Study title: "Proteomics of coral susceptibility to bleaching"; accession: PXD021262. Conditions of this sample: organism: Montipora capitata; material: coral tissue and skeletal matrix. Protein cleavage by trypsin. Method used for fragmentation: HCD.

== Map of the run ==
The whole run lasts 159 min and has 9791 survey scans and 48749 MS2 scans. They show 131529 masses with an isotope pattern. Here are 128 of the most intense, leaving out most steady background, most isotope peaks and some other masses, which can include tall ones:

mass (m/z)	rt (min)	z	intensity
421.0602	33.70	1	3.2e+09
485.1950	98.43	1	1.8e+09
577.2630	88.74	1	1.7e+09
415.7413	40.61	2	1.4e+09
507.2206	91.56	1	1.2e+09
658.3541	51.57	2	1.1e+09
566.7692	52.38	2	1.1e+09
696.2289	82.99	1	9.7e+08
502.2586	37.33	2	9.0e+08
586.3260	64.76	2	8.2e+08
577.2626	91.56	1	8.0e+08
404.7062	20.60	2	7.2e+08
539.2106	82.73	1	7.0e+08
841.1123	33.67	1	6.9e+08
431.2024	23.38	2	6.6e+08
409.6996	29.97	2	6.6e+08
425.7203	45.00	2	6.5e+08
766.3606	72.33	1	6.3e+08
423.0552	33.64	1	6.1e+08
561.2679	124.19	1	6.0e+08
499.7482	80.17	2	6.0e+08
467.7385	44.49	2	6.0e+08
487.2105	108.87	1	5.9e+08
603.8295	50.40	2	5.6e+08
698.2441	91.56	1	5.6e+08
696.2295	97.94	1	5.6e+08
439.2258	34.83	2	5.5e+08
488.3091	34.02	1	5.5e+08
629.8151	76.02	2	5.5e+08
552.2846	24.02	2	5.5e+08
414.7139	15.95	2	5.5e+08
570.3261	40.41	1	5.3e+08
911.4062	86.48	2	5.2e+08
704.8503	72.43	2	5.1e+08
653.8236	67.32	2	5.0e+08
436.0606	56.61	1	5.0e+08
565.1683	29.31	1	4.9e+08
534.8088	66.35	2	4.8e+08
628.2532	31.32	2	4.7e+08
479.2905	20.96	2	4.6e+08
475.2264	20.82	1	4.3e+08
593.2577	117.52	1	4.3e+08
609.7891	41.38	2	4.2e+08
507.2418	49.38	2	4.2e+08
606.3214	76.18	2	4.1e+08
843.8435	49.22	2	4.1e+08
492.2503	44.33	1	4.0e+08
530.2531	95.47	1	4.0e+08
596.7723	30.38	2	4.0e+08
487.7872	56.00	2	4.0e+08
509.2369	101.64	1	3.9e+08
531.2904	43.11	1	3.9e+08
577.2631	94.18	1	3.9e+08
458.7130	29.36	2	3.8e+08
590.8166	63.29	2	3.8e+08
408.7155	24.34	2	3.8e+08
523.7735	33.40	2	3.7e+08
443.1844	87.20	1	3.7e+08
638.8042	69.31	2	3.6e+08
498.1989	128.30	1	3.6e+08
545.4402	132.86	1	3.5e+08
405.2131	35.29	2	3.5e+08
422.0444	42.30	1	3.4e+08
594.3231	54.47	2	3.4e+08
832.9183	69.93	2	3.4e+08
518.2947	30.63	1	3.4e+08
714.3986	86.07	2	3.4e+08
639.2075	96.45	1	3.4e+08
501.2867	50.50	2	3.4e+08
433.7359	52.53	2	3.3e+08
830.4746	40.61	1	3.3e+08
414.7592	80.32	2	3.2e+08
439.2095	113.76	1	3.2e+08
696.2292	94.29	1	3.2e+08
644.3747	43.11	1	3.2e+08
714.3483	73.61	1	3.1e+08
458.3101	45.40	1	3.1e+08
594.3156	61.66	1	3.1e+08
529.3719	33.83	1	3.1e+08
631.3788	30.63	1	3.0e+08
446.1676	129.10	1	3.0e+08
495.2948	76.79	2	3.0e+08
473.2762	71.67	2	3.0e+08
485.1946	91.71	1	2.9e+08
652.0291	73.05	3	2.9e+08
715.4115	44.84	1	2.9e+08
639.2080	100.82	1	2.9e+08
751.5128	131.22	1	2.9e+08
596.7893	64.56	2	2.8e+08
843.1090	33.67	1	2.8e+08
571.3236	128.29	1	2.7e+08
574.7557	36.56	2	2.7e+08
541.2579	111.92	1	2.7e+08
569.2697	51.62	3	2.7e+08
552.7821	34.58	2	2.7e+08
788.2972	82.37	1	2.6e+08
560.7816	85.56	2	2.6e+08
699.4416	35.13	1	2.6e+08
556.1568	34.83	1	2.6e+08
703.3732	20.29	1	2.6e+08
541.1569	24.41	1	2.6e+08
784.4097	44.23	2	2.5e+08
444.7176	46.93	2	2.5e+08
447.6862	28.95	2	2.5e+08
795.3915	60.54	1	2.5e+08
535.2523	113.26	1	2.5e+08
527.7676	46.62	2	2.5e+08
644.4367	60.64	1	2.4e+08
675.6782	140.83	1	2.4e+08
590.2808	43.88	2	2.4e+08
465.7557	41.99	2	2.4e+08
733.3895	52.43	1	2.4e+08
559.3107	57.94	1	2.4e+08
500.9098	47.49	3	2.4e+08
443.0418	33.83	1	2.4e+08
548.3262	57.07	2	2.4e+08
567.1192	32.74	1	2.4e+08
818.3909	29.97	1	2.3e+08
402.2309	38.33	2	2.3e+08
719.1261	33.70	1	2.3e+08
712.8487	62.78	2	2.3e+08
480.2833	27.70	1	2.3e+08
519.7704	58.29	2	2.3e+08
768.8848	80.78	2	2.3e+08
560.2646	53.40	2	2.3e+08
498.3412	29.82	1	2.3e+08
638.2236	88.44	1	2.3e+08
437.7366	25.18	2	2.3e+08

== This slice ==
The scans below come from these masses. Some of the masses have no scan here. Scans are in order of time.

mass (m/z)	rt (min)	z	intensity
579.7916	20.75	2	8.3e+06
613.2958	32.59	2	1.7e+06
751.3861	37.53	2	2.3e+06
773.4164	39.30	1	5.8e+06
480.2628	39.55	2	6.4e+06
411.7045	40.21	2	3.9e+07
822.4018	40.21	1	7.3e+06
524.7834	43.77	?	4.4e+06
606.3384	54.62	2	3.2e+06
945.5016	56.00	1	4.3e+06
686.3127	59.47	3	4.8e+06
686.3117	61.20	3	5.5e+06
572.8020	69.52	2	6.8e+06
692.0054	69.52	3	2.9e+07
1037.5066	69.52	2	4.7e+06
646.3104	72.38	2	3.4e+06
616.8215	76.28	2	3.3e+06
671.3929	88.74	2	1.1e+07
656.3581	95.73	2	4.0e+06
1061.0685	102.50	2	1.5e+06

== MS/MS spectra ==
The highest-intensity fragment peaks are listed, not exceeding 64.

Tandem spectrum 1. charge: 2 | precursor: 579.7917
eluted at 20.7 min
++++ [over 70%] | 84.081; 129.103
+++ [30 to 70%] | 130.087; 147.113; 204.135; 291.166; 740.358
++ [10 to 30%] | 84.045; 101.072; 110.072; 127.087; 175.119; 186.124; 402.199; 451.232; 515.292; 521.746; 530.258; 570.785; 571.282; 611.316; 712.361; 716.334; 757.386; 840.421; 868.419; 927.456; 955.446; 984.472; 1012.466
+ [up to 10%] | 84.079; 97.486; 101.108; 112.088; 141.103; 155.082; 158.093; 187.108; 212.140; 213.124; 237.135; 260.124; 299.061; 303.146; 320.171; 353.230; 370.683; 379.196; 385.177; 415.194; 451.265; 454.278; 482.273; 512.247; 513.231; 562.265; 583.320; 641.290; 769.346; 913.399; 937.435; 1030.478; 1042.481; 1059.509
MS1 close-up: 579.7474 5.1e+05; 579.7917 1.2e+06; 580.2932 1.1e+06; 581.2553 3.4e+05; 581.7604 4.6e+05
Call: unknown

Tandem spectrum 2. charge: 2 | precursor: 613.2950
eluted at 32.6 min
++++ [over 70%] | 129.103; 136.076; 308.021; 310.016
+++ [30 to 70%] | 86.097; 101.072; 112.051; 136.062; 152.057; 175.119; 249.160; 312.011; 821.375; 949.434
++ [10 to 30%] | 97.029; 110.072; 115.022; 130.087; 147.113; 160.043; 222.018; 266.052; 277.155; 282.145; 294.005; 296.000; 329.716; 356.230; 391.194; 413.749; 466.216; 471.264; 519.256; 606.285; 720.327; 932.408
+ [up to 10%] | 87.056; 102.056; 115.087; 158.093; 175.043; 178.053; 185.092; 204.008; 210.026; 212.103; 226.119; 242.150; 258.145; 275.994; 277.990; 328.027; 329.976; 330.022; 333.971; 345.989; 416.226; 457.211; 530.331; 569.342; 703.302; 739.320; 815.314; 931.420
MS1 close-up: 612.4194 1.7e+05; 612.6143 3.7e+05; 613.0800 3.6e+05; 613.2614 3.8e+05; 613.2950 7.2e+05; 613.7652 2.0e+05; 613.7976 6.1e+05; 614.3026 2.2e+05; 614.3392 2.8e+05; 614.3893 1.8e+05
Call: YLQTNSGASER (confidence 99%)
Explained peaks:
y1 175.119
y3 391.194
y5 519.256
y6 606.285
y7 720.327
y8 821.375
y9 949.434
b2 277.155
y1-NH3 158.093
y7-NH3 703.302
y9-H2O 931.420
y9-NH3 932.408
y9-H2O 2+ 466.216
a2 249.160
Imm-L/I 86.097
Imm-N 87.056
Imm-Q 101.072
Imm-E 102.056
Imm-Y 136.076

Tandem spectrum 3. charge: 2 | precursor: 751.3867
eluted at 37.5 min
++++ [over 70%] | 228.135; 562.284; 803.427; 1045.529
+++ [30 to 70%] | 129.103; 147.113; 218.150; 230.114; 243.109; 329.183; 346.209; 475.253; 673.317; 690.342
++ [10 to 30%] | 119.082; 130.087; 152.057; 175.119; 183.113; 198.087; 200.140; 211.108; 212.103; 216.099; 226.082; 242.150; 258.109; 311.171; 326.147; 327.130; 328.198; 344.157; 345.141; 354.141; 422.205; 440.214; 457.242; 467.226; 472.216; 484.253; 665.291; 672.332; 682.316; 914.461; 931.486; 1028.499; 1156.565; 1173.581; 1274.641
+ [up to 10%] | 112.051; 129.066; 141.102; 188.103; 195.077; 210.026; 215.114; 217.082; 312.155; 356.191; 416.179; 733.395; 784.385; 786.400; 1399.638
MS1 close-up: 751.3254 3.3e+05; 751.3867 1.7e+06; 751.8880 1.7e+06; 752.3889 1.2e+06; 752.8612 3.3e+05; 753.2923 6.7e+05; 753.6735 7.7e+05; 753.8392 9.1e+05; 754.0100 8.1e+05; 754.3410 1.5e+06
Call: INTQNQLQSEQAK (confidence 99%)
Explained peaks:
y1 147.113
y2 218.150
y3 346.209
y4 475.253
y5 562.284
y6 690.342
y7 803.427
y8 931.486
y9 1045.529
y10 1173.581
y11 1274.641
b2 228.135
b3 329.183
b4 457.242
b10 1156.565
y1-H2O 129.103
y1-NH3 130.087
y3-H2O 328.198
y6-H2O 672.332
y6-NH3 673.317
y7-NH3 786.400
y8-NH3 914.461
y9-NH3 1028.499
b2-NH3 211.108
b3-H2O 311.171
b3-NH3 312.155
b4-NH3 440.214
b6-NH3 682.316
a2 200.140
NT-CO internal 188.103
NT-H2O internal 198.087
TQ-H2O internal 212.103
QN-CO internal 215.114
NT internal 216.099
SE internal 217.082
TQ internal 230.114
QL internal 242.150
QN internal 243.109
EQ internal 258.109
NTQ-H2O internal 326.147
QSE-H2O internal 327.130
NTQ internal 344.157
QSE internal 345.141
NQL internal 356.191
SEQA internal 416.179
TQNQ internal 472.216
QNQL internal 484.253

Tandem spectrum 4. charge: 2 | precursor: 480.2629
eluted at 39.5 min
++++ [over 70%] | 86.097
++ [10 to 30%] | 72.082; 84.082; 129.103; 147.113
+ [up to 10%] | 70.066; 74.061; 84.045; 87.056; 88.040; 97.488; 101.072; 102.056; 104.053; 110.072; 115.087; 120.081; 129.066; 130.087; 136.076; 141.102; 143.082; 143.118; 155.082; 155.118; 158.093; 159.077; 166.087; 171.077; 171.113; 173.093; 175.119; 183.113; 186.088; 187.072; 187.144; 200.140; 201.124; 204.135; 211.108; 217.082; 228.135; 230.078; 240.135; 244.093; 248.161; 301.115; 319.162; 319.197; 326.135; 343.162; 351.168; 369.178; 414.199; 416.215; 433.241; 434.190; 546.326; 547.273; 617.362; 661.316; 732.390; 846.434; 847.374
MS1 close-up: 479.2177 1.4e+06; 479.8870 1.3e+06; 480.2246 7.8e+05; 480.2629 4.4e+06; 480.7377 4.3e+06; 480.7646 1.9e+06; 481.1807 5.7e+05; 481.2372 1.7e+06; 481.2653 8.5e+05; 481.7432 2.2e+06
Call: LNDALNATK (confidence 99%)
Explained peaks:
y1 147.113
y2 248.161
y3 319.197
y4 433.241
y5 546.326
y6 617.362
y7 732.390
y8 846.434
b2 228.135
b3 343.162
b4 414.199
y1-H2O 129.103
y1-NH3 130.087
y4-NH3 416.215
b2-NH3 211.108
b3-NH3 326.135
a2 200.140
AT-H2O internal 155.082
NA-CO internal 158.093
DA-CO internal 159.077
AT internal 173.093
NA internal 186.088
DA internal 187.072
ND internal 230.078
NDA internal 301.115
Imm-T 74.061
Imm-K-NH3 84.082
Imm-L/I 86.097
Imm-N 87.056
Imm-D 88.040

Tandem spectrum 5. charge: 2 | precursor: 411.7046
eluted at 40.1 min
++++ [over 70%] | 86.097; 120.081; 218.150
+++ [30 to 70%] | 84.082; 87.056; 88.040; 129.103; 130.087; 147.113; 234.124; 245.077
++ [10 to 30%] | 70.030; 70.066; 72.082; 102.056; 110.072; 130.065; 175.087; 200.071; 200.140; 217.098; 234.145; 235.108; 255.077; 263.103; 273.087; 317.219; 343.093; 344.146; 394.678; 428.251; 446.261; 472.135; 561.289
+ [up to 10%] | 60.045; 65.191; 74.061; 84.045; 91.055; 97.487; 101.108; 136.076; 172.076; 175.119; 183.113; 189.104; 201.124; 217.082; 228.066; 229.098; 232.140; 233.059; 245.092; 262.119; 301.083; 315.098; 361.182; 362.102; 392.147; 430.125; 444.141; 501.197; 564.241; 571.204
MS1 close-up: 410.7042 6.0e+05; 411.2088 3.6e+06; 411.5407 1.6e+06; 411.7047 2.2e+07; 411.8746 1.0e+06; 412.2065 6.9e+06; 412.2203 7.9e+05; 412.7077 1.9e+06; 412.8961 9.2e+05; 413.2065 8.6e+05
Call: NFDEVAK (confidence 99%)
Explained peaks:
y1 147.113
y2 218.150
y3 317.219
y4 446.261
y5 561.289
b2 262.119
y1-H2O 129.103
y1-NH3 130.087
y2-H2O 200.140
y2-NH3 201.124
y4-H2O 428.251
b2-NH3 245.092
a1 87.056
a2 234.124
DE-CO internal 217.082
FD-CO internal 235.108
DE internal 245.077
FD internal 263.103
DEV internal 344.146
FDE internal 392.147
Imm-V 72.082
Imm-E-H2O 84.045
Imm-K-NH3 84.082
Imm-D 88.040
Imm-K 101.108
Imm-E 102.056
Imm-F 120.081

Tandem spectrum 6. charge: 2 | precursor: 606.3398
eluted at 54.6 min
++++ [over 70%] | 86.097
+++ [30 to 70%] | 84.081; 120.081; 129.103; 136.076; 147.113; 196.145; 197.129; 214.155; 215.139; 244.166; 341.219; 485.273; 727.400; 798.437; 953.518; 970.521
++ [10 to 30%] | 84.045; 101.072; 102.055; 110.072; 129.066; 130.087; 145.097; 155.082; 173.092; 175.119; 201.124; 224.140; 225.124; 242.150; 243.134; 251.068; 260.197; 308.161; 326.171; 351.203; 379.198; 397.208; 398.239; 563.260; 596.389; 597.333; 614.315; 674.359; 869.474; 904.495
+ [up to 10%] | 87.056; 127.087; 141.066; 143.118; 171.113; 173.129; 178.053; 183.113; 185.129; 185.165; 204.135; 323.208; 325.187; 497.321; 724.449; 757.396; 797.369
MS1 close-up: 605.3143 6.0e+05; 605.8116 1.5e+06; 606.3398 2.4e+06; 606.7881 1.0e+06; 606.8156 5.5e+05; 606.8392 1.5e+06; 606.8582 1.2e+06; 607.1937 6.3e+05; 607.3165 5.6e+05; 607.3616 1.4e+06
Call: QLTAALESGPPK (confidence 99%)
Explained peaks:
y1 147.113
y2 244.166
y3 341.219
y4 398.239
y6 614.315
y8 798.437
y9 869.474
y10 970.521
b2 242.150
b5 485.273
b7 727.400
y1-H2O 129.103
y1-NH3 130.087
y3-H2O 323.208
b2-H2O 224.140
b2-NH3 225.124
b3-H2O 325.187
b3-NH3 326.171
b4-NH3 397.208
a1 101.072
a2 214.155
prec-H2O 2+ 597.333
GP-CO internal 127.087
TA-CO internal 145.097
GP internal 155.082
TA internal 173.092
AL internal 185.129
LT-H2O internal 197.129
LT internal 215.139
LE internal 243.134
Imm-E-H2O 84.045
Imm-K-NH3 84.081
Imm-L/I 86.097
Imm-E 102.055

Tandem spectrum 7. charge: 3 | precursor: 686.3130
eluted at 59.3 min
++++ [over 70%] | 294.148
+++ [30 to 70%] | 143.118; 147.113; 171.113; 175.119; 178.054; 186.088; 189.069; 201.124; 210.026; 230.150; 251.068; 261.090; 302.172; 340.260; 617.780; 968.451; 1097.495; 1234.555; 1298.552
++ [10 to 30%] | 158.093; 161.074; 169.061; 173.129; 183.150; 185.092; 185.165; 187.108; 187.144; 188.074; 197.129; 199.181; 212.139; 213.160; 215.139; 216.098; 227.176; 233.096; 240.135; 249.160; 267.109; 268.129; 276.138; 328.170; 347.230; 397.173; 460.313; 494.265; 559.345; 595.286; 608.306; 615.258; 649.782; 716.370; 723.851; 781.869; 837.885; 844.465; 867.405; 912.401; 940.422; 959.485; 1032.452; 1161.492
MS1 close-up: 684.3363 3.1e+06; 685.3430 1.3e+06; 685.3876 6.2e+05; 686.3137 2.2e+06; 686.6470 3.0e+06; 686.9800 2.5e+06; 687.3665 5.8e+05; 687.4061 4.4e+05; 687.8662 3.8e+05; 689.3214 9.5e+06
Call: LGMESAGIHETC[Carbamidomethyl]YNSIM[Oxidation]K (confidence 90%)
Explained peaks:
y1 147.113
y2 294.148
y4 494.265
y5 608.306
y8 1032.452
y9 1161.492
y10 1298.552
y10 2+ 649.782
b2 171.113
y2-CH4SO 230.150
y2-H2O 276.138
y7-CH4SO 867.405
y8-CH4SO 968.451
y9-CH4SO 1097.495
y10-CH4SO 1234.555
y10-CH4SO 2+ 617.780
a2 143.118
SAG internal 216.098

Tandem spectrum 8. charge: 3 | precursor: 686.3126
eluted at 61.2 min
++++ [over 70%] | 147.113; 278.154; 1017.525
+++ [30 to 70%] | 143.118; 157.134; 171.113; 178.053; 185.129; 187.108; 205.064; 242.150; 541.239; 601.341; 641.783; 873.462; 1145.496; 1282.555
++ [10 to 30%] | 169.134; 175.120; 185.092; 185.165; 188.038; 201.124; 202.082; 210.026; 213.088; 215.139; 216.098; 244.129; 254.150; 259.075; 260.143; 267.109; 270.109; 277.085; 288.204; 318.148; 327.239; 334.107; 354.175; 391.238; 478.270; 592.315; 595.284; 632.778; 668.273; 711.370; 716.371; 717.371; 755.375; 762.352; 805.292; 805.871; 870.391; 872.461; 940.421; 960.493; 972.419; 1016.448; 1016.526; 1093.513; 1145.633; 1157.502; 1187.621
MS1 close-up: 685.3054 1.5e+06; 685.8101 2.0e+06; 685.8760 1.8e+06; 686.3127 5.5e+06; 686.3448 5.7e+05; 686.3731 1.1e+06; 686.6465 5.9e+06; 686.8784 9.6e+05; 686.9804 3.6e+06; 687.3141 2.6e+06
Call: LGM[Oxidation]ESAGIHETC[Carbamidomethyl]YNSIMK (confidence 99%)
Explained peaks:
y1 147.113
y2 278.154
y3 391.238
y4 478.270
y5 592.315
y6 755.375
y8 1016.448
y9 1145.496
y10 1282.555
y10 2+ 641.783
y13 2+ 762.352
y14 2+ 805.871
y15 2+ 870.391
y17 2+ 972.419
b2 171.113
b3 318.148
y2-H2O 260.143
y10-H2O 2+ 632.778
y17-CH4SO 2+ 940.421
b3-CH4SO 254.150
b8-CH4SO 711.370
a2 143.118
SAG internal 216.098
AGI internal 242.150
GM[Oxidation]E internal 334.107

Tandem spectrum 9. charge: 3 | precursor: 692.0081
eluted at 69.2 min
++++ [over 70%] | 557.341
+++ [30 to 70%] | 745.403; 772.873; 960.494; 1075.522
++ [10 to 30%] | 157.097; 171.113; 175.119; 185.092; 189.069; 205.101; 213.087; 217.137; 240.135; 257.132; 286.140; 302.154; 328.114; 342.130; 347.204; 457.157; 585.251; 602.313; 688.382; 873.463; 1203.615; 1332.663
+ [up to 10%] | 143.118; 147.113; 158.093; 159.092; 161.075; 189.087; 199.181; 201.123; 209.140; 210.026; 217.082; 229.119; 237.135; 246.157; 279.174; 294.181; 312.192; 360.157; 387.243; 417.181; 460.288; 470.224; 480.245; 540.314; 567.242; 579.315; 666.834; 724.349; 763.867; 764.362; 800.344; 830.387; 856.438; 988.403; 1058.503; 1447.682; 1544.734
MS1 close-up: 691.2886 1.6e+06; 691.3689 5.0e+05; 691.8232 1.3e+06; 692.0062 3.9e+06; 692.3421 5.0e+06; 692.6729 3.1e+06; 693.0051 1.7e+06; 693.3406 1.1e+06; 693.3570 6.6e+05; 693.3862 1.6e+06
Call: LGMIDPDEKDAQGM[Oxidation]PLTAR (confidence 98%)
Explained peaks:
y1 175.119
y2 246.157
y3 347.204
y4 460.288
y5 557.341
y5 2+ 279.174
y9 960.494
y10 1075.522
y11 1203.615
y11 2+ 602.313
y12 1332.663
y12 2+ 666.834
y13 1447.682
y13 2+ 724.349
y14 1544.734
y14 2+ 772.873
y15 2+ 830.387
b2 171.113
b3 302.154
y1-NH3 158.093
y5-NH3 540.314
y10-NH3 1058.503
y14-H2O 2+ 763.867
y14-NH3 2+ 764.362
a2 143.118
GM-CO internal 161.075
DP-CO internal 185.092
GM internal 189.069
ID-CO internal 201.123
DP internal 213.087
ID internal 229.119
PLT-H2O internal 294.181
PLT internal 312.192
DPD internal 328.114
PDE internal 342.130
MID internal 360.157
GMID internal 417.181
DPDE internal 457.157
PDEK internal 470.224
PDEKD internal 585.251

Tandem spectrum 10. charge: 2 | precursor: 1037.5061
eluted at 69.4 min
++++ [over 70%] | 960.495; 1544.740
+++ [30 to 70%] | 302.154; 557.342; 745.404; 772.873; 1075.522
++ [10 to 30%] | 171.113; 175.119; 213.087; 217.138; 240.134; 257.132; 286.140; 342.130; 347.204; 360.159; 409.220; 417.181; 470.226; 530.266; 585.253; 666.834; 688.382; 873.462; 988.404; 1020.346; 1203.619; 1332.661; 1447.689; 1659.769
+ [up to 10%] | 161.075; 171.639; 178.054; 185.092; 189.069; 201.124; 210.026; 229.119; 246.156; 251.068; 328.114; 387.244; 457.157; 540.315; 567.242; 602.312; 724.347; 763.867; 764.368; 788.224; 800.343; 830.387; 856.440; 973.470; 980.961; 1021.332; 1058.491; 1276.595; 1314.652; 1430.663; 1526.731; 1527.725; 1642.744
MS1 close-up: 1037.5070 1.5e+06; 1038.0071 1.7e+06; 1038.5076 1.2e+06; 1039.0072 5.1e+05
Same neutral mass as scan 9, at another charge and at about the same time. Shared peaks include that scan's y11 2+, y12, y12 2+, y13, y13 2+, y14, y14 2+ and y15 2+.
Call: LGMIDPDEKDAQGM[Oxidation]PLTAR (confidence 99%)
Explained peaks:
y1 175.119
y2 246.156
y3 347.204
y5 557.342
y9 960.495
y10 1075.522
y11 1203.619
y11 2+ 602.312
y12 1332.661
y12 2+ 666.834
y13 1447.689
y13 2+ 724.347
y14 1544.740
y14 2+ 772.873
y15 1659.769
y15 2+ 830.387
y18 2+ 980.961
b2 171.113
b3 302.154
b5 530.266
y5-NH3 540.315
y10-NH3 1058.491
y12-H2O 1314.652
y13-NH3 1430.663
y14-H2O 1526.731
y14-NH3 1527.725
y14-H2O 2+ 763.867
y14-NH3 2+ 764.368
y15-NH3 1642.744
GM-CO internal 161.075
DP-CO internal 185.092
GM internal 189.069
ID-CO internal 201.124
DP internal 213.087
ID internal 229.119
DPD internal 328.114
PDE internal 342.130
MID internal 360.159
GMID internal 417.181
DPDE internal 457.157
PDEK internal 470.226
PDEKD internal 585.253

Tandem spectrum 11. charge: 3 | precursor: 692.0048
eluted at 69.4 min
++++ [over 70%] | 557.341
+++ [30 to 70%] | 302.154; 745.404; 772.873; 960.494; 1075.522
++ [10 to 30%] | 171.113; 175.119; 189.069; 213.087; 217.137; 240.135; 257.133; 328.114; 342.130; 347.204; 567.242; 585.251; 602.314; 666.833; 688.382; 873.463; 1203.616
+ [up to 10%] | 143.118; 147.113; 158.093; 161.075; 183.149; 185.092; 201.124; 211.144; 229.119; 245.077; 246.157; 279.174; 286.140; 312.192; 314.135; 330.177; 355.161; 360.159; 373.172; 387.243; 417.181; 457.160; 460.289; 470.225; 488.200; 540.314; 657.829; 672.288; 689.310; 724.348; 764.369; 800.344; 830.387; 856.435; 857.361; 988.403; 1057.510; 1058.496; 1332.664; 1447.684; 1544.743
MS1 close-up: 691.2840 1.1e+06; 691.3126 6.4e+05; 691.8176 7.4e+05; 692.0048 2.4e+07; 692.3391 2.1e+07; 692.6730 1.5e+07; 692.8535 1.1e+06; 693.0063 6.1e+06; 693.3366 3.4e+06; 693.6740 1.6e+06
The same neutral mass as scan 10, at another charge and at about the same time. The peaks in common include scan 10's y11 2+, y12, y12 2+, y13, y13 2+, y14, y14 2+ and y15 2+.
Call: LGMIDPDEKDAQGM[Oxidation]PLTAR (confidence 99%)
Explained peaks:
y1 175.119
y2 246.157
y3 347.204
y4 460.289
y5 557.341
y5 2+ 279.174
y9 960.494
y10 1075.522
y11 1203.616
y11 2+ 602.314
y12 1332.664
y12 2+ 666.833
y13 1447.684
y13 2+ 724.348
y14 1544.743
y14 2+ 772.873
y15 2+ 830.387
b2 171.113
b3 302.154
y1-NH3 158.093
y3-NH3 330.177
y5-NH3 540.314
y10-H2O 1057.510
y10-NH3 1058.496
y12-H2O 2+ 657.829
a2 143.118
GM-CO internal 161.075
PL-CO internal 183.149
DP-CO internal 185.092
GM internal 189.069
ID-CO internal 201.124
PL internal 211.144
DP internal 213.087
ID internal 229.119
DE internal 245.077
PLT internal 312.192
DPD internal 328.114
PDE internal 342.130
DEK-H2O internal 355.161
MID internal 360.159
DEK internal 373.172
GMID internal 417.181
DPDE internal 457.160
PDEK internal 470.225
DEKD internal 488.200
PDEKD internal 585.251

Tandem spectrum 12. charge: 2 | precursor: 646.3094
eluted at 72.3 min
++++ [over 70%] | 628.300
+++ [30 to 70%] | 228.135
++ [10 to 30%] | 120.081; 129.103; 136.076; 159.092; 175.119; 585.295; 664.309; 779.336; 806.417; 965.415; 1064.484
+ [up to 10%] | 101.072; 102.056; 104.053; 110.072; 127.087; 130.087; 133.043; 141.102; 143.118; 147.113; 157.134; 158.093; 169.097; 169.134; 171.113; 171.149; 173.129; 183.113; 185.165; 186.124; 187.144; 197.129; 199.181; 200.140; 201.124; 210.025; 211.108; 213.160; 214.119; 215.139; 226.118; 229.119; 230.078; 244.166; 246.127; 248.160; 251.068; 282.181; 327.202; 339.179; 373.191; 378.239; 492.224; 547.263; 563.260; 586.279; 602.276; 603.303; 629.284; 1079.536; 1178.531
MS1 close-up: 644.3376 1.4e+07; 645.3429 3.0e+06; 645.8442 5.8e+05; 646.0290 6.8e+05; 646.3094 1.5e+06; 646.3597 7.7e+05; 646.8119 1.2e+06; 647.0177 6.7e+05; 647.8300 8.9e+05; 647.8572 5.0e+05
Call: INVWDTAGMER (confidence 99%)
Explained peaks:
y1 175.119
y4 492.224
y5 563.260
y6 664.309
y7 779.336
y8 965.415
y9 1064.484
y10 1178.531
b2 228.135
b3 327.202
y1-NH3 158.093
b2-NH3 211.108
a2 200.140
NV-CO internal 186.124
NV internal 214.119
Imm-E 102.056
Imm-M 104.053
Imm-W 159.092

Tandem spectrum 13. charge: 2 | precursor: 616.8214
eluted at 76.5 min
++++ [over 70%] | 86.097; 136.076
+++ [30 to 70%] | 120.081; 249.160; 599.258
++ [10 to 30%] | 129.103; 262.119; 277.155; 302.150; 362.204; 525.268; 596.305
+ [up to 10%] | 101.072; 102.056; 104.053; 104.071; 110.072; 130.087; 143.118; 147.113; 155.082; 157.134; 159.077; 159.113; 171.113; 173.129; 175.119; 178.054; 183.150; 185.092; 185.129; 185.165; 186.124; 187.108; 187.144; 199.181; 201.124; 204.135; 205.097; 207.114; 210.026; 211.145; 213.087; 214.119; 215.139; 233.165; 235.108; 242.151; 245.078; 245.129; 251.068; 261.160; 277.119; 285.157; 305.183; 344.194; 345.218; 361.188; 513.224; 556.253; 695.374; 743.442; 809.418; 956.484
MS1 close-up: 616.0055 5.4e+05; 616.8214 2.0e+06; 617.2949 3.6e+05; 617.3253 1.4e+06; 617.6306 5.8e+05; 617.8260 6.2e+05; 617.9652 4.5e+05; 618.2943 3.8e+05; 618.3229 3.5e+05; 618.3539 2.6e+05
Call: YIFNVAYGTGK (confidence 99%)
Explained peaks:
y1 147.113
y2 204.135
y3 305.183
y4 362.204
y5 525.268
y6 596.305
y7 695.374
y8 809.418
y9 956.484
b2 277.155
y1-H2O 129.103
y1-NH3 130.087
y2-H2O 186.124
y2-NH3 187.108
y4-H2O 344.194
a2 249.160
VA-CO internal 143.118
GT internal 159.077
VA internal 171.113
AY-CO internal 207.114
NV internal 214.119
IF-CO internal 233.165
AY internal 235.108
IF internal 261.160
FN internal 262.119
NVA internal 285.157
FNV internal 361.188
Imm-L/I 86.097
Imm-F 120.081
Imm-Y 136.076

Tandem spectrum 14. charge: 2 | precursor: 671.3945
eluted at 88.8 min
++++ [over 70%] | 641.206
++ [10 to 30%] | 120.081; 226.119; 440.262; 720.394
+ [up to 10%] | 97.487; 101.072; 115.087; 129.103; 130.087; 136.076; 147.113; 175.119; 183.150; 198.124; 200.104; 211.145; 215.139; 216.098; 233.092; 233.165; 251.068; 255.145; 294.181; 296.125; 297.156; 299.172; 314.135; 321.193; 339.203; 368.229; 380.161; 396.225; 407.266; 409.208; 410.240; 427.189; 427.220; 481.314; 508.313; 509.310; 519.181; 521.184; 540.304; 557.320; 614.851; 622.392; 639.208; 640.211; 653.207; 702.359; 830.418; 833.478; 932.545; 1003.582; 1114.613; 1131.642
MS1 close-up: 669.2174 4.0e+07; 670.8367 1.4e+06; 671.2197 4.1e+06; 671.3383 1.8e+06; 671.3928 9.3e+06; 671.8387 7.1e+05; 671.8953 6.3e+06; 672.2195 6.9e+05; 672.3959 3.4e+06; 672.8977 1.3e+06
Call: none found

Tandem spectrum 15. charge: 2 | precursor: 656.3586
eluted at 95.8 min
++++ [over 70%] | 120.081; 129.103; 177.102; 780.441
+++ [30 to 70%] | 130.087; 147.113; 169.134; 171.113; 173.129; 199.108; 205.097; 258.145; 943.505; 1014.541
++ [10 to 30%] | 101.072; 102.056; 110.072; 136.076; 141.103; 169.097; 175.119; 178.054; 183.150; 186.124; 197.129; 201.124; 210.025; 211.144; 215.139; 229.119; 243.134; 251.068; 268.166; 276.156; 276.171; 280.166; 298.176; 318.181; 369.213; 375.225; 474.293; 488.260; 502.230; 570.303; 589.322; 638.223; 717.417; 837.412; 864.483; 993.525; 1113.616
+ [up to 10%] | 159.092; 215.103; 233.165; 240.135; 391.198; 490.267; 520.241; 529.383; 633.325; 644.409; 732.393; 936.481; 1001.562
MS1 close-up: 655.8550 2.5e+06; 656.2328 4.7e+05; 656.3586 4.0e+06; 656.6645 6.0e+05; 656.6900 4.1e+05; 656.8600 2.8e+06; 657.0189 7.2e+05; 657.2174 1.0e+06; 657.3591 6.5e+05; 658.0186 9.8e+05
Call: TPVAYPIFTFR (confidence 99%)
Explained peaks:
y1 175.119
y4 570.303
y6 780.441
y7 943.505
y8 1014.541
y9 1113.616
b2 199.108
b3 298.176
b4 369.213
b3-H2O 280.166
a2 171.113
PVA internal 268.166
Imm-F 120.081
Imm-Y 136.076

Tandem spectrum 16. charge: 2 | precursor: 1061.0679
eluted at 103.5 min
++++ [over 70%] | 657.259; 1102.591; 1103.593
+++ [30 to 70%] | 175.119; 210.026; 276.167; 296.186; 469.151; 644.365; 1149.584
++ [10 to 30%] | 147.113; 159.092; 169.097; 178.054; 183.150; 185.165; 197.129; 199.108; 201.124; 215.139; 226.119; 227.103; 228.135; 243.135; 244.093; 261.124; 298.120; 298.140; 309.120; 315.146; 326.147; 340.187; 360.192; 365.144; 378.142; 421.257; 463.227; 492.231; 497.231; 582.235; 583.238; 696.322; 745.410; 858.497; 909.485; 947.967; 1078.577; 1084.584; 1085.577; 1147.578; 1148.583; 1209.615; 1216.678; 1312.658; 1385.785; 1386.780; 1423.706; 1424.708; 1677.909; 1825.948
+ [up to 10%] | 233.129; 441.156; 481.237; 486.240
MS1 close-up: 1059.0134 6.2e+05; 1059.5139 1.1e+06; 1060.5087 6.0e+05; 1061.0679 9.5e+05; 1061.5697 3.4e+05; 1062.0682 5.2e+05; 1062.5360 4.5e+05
Call: WQQYQGLLPPGTTIDVFR with an M+2 precursor (confidence 50%)
Explained peaks:
y1 175.119
y3 421.257
y10 1102.591
y13 1385.785
b2 315.146
y10-H2O 1084.584
b2-NH3 298.120
Imm-W 159.092
y10 isotope 1103.593
y13 isotope 1386.780

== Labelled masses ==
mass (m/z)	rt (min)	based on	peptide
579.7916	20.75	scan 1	not assigned
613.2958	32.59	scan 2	YLQTNSGASER
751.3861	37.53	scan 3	INTQNQLQSEQAK
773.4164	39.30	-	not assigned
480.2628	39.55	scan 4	LNDALNATK
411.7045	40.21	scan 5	NFDEVAK
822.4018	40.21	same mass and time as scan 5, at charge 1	NFDEVAK
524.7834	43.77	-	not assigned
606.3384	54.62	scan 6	QLTAALESGPPK
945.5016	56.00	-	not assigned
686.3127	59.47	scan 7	LGMESAGIHETC[Carbamidomethyl]YNSIM[Oxidation]K
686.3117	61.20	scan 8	LGM[Oxidation]ESAGIHETC[Carbamidomethyl]YNSIMK
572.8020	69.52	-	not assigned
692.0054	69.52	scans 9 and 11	LGMIDPDEKDAQGM[Oxidation]PLTAR
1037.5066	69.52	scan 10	LGMIDPDEKDAQGM[Oxidation]PLTAR
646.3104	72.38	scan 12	INVWDTAGMER
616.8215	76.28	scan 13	YIFNVAYGTGK
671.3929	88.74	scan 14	not assigned
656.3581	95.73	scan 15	TPVAYPIFTFR
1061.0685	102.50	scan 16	WQQYQGLLPPGTTIDVFR with an M+2 precursor (only a guess)